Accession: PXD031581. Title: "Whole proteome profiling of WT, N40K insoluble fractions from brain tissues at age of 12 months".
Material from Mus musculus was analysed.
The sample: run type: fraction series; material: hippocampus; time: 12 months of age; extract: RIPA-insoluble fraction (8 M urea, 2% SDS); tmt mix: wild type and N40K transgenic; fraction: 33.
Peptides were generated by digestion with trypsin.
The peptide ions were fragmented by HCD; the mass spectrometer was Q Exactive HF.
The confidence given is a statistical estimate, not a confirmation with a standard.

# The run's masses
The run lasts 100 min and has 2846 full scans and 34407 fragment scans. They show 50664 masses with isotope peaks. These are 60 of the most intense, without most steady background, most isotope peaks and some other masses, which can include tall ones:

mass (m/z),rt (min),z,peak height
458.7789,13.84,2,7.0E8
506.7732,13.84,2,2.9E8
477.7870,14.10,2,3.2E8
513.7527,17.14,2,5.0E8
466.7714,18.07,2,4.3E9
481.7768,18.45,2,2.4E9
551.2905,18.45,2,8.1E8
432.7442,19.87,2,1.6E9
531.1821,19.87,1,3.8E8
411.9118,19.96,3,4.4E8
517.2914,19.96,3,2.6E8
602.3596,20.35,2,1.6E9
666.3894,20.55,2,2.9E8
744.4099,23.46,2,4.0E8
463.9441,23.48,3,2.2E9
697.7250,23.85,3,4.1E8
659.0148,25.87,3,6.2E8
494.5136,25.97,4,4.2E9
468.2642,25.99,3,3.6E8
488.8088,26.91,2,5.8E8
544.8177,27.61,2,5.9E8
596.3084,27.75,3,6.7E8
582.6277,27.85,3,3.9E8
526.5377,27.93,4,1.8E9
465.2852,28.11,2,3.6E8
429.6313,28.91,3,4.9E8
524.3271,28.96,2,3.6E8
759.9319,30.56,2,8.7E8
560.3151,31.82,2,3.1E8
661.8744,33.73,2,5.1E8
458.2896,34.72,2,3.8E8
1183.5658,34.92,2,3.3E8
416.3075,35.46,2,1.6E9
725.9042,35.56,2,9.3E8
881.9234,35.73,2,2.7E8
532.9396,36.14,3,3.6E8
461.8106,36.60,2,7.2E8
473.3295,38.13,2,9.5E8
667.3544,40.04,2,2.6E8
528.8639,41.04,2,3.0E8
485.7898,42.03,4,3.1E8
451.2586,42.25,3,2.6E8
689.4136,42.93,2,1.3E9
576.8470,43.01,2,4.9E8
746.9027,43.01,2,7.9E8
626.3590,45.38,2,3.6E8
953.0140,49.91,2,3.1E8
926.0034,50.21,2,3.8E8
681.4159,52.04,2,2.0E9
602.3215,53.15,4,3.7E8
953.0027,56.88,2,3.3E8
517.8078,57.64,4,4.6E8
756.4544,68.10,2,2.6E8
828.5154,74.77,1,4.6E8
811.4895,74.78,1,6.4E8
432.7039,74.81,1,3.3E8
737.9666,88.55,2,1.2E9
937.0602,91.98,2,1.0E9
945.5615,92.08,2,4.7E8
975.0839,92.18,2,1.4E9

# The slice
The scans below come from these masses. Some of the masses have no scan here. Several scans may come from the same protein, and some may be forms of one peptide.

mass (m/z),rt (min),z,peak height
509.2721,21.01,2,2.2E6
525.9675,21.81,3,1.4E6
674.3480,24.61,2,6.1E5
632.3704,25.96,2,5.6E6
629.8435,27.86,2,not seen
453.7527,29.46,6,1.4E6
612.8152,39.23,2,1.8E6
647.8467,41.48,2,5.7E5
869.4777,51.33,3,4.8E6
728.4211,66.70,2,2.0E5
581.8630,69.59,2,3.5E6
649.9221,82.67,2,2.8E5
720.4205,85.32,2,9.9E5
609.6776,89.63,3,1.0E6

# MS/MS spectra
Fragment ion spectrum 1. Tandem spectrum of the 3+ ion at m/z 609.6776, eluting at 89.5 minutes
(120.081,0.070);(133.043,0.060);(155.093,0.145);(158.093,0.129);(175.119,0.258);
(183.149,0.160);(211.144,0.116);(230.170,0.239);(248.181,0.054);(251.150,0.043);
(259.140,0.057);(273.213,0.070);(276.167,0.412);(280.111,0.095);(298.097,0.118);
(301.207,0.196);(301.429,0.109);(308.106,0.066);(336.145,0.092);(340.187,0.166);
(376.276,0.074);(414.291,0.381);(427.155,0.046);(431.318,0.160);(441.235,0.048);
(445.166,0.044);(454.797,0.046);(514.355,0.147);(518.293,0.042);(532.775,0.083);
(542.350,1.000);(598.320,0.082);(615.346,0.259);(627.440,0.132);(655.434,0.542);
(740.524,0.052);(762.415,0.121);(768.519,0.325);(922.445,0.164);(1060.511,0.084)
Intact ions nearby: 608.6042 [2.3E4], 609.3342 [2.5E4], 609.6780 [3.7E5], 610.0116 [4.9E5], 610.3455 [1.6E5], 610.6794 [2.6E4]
Peptide call: [+229.1629]-ALQLLHC[+57.0215]FPLETR
Confidence: very strong
Other candidates: n/a
Fragment assignments:
immonium F	120.081
immonium C(cam)	133.043
y1-NH3	158.093
y1	175.119
internal PL-CO	183.149
internal PL	211.144
cleaved tag	230.170
internal LH	251.150
y2-NH3	259.140
a1	273.213
y2	276.167
internal C[+57.0215]F-CO	280.111
internal HC[+57.0215]	298.097
b1	301.207
internal C[+57.0215]F	308.106
internal PLE	340.187
b2	414.291
internal PLET	441.235
internal HC[+57.0215]F	445.166
a3	514.355
y4	518.293
b3	542.350
y5-NH3	598.320
y5	615.346
a4	627.440
b4	655.434
a5	740.524
y6	762.415
b5	768.519
y7	922.445

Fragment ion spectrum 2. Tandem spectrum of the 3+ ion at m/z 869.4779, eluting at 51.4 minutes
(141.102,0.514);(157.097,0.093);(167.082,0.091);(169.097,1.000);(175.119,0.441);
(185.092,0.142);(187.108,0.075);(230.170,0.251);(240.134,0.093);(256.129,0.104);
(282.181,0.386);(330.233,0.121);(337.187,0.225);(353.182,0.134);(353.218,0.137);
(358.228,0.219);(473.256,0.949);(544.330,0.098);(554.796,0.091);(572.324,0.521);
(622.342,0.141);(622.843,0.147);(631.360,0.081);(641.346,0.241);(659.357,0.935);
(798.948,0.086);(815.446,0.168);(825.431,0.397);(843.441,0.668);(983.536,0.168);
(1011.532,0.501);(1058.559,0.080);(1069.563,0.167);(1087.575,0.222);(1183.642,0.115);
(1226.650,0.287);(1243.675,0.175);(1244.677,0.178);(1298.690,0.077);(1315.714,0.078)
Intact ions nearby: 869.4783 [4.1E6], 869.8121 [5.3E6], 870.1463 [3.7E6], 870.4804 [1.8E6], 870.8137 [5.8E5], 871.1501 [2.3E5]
Peptide call: [+229.1629]-QDVSPSPAPALAPASTSVEQLRR
Confidence: strong
Other candidates: n/a
Fragment assignments:
internal PA-CO	141.102
internal SP-CO	157.097
internal SP-H2O	167.082
internal PA	169.097
y1	175.119
internal SP	185.092
internal VS	187.108
cleaved tag	230.170
internal APA	240.134
internal SPA	256.129
internal PAL	282.181
a1	330.233
internal PAPA	337.187
internal PSPA	353.182
internal APAL	353.218
b1	358.228
b2	473.256
a3	544.330
b3	572.324
y11(2+)	622.342
y11(2+) 13C	622.843
a4	631.360
b4-H2O	641.346
b4	659.357
a6	815.446
b6-H2O	825.431
b6	843.441
a8	983.536
b8	1011.532
y9-NH3	1058.559
y11-NH3	1226.650
y11	1243.675
y11 13C	1244.677

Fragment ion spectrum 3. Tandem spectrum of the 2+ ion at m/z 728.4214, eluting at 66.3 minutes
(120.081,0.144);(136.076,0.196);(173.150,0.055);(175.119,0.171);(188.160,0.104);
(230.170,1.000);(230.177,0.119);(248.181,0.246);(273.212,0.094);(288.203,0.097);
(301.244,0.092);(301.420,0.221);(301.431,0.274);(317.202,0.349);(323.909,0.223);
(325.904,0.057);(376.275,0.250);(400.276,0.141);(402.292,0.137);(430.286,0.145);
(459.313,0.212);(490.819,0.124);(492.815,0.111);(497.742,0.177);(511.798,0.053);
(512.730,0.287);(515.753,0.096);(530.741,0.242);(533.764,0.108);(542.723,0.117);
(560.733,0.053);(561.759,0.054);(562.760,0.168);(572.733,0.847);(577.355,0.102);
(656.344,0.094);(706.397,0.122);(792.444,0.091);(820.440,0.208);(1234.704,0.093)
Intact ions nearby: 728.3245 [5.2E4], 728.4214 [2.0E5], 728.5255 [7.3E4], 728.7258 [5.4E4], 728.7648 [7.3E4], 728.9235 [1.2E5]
Peptide call: [+229.1629]-SIFENLM[+15.9949]K[+229.1629]
Confidence: very strong
Other candidates: n/a
Fragment assignments:
immonium F	120.081
cleaved tag	230.170
b1	317.202
y1	376.275
a2	402.292
b2	430.286
y2-CH4SO	459.313
b3	577.355
b4	706.397
a5	792.444
b5	820.440

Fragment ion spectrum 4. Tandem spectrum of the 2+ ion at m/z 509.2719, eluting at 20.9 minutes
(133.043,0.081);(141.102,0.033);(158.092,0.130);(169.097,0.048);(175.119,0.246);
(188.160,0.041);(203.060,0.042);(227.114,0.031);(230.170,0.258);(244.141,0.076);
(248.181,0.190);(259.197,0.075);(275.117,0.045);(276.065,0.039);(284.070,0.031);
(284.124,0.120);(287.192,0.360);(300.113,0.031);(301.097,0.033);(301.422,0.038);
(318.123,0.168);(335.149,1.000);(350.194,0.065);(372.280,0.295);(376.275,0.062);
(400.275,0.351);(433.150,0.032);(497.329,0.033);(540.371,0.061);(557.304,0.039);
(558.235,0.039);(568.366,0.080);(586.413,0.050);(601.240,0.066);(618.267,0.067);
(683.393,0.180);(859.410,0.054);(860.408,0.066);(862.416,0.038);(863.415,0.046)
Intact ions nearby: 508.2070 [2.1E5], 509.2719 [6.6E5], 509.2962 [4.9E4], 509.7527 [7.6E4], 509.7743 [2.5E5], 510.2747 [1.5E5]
Peptide call: [+229.1629]-GLPADC[+57.0215]R
Confidence: very strong
Other candidates: n/a
Fragment assignments:
immonium C(cam)	133.043
internal PA-CO	141.102
y1-NH3	158.092
internal PA	169.097
y1	175.119
cleaved tag	230.170
a1	259.197
internal DC[+57.0215]	276.065
internal PAD	284.124
b1	287.192
y2-NH3	318.123
y2	335.149
a2	372.280
b2	400.275
y3-NH3	433.150
b3	497.329
a4	540.371
b4	568.366
y5-NH3	601.240
y5	618.267
b5	683.393

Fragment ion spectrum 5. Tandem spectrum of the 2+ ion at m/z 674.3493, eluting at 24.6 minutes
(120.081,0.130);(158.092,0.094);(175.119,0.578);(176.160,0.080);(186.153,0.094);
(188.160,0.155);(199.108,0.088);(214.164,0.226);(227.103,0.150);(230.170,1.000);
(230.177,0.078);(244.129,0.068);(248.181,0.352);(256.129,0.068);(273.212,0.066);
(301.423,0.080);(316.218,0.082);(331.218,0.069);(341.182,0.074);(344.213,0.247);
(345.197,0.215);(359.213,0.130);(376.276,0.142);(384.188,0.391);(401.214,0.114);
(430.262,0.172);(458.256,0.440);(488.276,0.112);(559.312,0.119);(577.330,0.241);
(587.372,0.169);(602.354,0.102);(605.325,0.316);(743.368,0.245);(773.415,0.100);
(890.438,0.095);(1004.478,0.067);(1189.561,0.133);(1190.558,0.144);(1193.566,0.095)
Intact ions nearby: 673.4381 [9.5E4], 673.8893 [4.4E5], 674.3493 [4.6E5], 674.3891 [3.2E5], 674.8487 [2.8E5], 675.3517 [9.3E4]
Peptide call: [+229.1629]-NNFPASSPER
Confidence: very strong
Other candidates: n/a
Fragment assignments:
immonium F	120.081
y1-NH3	158.092
y1	175.119
internal PE-CO	199.108
internal PE	227.103
cleaved tag	230.170
internal PAS	256.129
a1	316.218
b1	344.213
y3-NH3	384.188
y3	401.214
a2	430.262
b2	458.256
a3	577.330
b3	605.325
y7	743.368
b5	773.415
y8	890.438
y9	1004.478

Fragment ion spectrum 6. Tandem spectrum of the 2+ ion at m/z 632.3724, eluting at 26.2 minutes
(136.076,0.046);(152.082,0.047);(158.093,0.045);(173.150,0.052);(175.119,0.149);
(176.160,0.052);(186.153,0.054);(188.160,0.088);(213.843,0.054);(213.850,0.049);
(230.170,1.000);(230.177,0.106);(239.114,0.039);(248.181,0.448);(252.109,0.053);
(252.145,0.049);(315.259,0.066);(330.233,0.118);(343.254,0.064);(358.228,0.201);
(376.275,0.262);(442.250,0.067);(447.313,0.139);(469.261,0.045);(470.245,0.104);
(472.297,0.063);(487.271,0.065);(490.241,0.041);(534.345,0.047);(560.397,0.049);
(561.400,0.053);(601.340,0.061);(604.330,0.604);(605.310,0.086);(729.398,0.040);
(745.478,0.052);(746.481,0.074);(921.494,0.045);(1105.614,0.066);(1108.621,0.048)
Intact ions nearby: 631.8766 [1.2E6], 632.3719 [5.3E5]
Peptide call: [+229.1629]-LEEQSAK[+229.1629] at M+1
Confidence: strong
Other candidates: n/a
Fragment assignments:
cleaved tag	230.170
a1	315.259
b1	343.254
y1	376.275
y2	447.313
b2	472.297
y3	534.345
b3	601.340
b4	729.398

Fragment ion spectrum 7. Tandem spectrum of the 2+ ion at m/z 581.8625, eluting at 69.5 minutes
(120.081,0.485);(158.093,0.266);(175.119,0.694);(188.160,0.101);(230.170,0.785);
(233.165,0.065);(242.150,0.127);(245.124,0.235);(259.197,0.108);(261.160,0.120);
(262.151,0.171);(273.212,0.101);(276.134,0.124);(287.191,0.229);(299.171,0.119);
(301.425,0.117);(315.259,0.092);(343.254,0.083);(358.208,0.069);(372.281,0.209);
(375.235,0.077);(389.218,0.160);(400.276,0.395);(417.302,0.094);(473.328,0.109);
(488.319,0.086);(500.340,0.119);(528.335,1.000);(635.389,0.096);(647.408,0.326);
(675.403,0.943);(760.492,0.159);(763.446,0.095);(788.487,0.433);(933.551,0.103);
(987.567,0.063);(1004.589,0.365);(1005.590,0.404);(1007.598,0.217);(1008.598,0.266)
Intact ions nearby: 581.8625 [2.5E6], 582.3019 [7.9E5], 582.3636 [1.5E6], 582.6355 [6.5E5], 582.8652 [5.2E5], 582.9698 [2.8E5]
Peptide call: [+229.1629]-GIQFLISR
Confidence: very strong
Other candidates: n/a
Fragment assignments:
immonium F	120.081
y1-NH3	158.093
y1	175.119
cleaved tag	230.170
internal FL-CO	233.165
internal IQ	242.150
y2-NH3	245.124
a1	259.197
internal FL	261.160
y2	262.151
internal QF	276.134
b1	287.191
y3-NH3	358.208
a2	372.281
y3	375.235
internal IQF	389.218
b2	400.276
y4	488.319
a3	500.340
b3	528.335
y5	635.389
a4	647.408
b4	675.403
a5	760.492
y6	763.446
b5	788.487

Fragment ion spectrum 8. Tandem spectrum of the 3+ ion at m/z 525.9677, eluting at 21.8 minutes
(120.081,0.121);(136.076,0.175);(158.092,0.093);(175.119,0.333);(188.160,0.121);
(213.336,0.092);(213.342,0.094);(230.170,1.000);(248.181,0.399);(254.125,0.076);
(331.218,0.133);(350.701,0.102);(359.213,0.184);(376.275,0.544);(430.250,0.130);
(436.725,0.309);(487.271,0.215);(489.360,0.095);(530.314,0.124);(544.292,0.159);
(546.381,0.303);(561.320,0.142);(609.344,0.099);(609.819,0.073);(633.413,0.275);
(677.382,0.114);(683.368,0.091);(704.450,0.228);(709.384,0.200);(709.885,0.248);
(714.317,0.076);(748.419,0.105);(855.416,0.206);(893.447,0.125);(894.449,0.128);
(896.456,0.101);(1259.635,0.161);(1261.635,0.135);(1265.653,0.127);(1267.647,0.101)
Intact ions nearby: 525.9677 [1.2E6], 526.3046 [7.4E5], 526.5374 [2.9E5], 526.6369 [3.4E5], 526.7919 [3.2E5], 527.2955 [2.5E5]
Peptide call: [+229.1629]-EAGGRGDASGLK[+229.1629]
Confidence: very strong
Other candidates: n/a
Fragment assignments:
cleaved tag	230.170
a1	331.218
b5(2+)	350.701
b1	359.213
y1	376.275
b2	430.250
b7(2+)	436.725
b3	487.271
y2	489.360
b4	544.292
y3	546.381
y11(2+)	609.344
y4	633.413
b5-NH3	683.368
y5	704.450
b7-NH3	855.416

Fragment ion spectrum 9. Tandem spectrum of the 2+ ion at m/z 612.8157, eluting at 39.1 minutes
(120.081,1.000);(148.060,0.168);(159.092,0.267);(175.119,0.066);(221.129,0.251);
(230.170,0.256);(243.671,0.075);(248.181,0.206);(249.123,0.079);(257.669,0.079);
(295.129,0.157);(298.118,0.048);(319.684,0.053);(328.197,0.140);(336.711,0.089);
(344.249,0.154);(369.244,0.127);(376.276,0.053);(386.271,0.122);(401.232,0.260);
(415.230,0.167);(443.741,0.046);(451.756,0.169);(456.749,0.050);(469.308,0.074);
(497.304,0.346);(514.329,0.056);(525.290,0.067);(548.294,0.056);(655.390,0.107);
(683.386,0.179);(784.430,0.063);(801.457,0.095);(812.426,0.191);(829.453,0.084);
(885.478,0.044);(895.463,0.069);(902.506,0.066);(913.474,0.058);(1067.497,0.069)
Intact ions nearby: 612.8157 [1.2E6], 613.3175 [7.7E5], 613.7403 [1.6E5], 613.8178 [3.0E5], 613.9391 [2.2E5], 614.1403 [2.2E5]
Peptide call: [+229.1629]-RQWETFE
Confidence: very strong
Other candidates: n/a
Fragment assignments:
immonium F	120.081
y1	148.060
immonium W	159.092
internal TF-CO	221.129
cleaved tag	230.170
internal TF	249.123
y2	295.129
b1	386.271
b4(2+)	415.230
b5-H2O(2+)	456.749
b2-NH3	497.304
b2	514.329
b3-NH3	683.386
a4	801.457
b4-NH3	812.426
b4	829.453
b5-NH3	913.474

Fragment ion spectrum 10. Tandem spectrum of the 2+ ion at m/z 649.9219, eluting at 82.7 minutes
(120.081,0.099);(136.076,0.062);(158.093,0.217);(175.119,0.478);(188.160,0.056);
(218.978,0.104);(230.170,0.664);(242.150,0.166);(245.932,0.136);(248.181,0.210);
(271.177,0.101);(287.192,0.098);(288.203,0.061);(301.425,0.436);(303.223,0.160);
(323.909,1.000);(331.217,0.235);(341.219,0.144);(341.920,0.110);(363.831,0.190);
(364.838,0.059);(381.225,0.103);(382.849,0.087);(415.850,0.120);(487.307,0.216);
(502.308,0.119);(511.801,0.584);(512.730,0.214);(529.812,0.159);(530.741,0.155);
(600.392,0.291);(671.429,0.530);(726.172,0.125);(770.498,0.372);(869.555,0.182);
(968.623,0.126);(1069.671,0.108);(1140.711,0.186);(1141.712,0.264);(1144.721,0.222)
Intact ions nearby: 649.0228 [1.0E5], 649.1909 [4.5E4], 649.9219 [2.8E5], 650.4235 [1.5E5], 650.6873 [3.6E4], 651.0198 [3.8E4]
Peptide call: [+229.1629]-TVGLAVLQLR
Confidence: very strong
Other candidates: n/a
Fragment assignments:
y1-NH3	158.093
y1	175.119
cleaved tag	230.170
internal GLA	242.150
y2-NH3	271.177
y2	288.203
a1	303.223
b1	331.217
internal VLQ	341.219
b3	487.307
b4	600.392
b5	671.429
b6	770.498
y8	869.555
y9	968.623

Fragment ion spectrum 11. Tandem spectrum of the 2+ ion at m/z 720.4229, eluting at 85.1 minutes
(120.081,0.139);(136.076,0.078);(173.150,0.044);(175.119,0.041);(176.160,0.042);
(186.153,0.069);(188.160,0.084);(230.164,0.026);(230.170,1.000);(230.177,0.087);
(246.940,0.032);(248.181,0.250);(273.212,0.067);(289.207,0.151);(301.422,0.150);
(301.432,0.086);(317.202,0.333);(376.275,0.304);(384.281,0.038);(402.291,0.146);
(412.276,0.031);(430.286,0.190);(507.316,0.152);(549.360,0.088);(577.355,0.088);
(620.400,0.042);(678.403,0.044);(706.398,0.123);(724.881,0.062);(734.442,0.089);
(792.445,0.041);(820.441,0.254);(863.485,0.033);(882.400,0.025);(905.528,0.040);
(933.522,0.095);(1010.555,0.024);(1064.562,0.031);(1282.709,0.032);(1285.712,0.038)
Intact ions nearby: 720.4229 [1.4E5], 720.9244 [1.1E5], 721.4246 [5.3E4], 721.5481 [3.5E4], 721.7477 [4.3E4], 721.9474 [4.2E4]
Against scan 3, the neutral mass is about 16.00 Da lighter. Shared peaks include that scan's b1, b2, b3, b4, b5 and y1.
Peptide call: [+229.1629]-SIFENLMK[+229.1629]
Confidence: very strong
Other candidates: n/a
Fragment assignments:
immonium F	120.081
cleaved tag	230.170
a1	289.207
b1	317.202
y1	376.275
a2	402.291
b2-H2O	412.276
b2	430.286
y2	507.316
a3	549.360
b3	577.355
y3	620.400
a4	678.403
b4	706.398
y4	734.442
a5	792.445
b5	820.441
y5	863.485
a6	905.528
b6	933.522
y6	1010.555
b7	1064.562

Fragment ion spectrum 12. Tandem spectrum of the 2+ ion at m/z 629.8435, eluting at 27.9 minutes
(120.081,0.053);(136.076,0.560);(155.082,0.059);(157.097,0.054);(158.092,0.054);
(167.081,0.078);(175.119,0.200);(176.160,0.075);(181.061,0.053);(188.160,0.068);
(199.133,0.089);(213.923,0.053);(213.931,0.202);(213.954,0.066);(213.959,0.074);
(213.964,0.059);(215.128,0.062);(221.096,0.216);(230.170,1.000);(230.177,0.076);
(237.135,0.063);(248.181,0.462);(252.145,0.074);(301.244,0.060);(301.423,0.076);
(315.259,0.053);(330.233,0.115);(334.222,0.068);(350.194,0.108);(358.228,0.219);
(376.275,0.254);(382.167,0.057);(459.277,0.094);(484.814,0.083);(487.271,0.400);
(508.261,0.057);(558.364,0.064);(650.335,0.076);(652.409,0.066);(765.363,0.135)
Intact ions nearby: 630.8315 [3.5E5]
Peptide call: none found

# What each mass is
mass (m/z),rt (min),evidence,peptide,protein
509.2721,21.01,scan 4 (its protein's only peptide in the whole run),[+229.1629]-GLPADC[+57.0215]R,Ppp6r2 (rests on one peptide)
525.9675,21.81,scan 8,[+229.1629]-EAGGRGDASGLK[+229.1629],Tomm70
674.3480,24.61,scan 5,[+229.1629]-NNFPASSPER,Unc13a
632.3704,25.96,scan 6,[+229.1629]-LEEQSAK[+229.1629] at M+1,-
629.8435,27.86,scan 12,not assigned,-
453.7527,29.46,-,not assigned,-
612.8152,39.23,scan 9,[+229.1629]-RQWETFE,Dennd1a
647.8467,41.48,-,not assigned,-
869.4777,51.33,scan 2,[+229.1629]-QDVSPSPAPALAPASTSVEQLRR,Dennd1a
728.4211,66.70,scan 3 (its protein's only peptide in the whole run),[+229.1629]-SIFENLM[+15.9949]K[+229.1629],Mtmr2 (rests on one peptide)
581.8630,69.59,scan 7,[+229.1629]-GIQFLISR,Iqsec3
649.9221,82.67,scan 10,[+229.1629]-TVGLAVLQLR,Unc13a
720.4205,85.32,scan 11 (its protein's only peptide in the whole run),[+229.1629]-SIFENLMK[+229.1629],Mtmr2 (rests on one peptide)
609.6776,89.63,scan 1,[+229.1629]-ALQLLHC[+57.0215]FPLETR,Uba6

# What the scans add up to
- Scans 2 and 9: 2 peptides of DENN domain-containing protein 1A (Dennd1a, Q8K382). These scans cover residues 988-1016 of its 1016 residues.
- Scans 5 and 10: 2 peptides of Protein unc-13 homolog A (Unc13a, Q4KUS2). These scans cover residues 962-971 and 1641-1650 of its 1712 residues.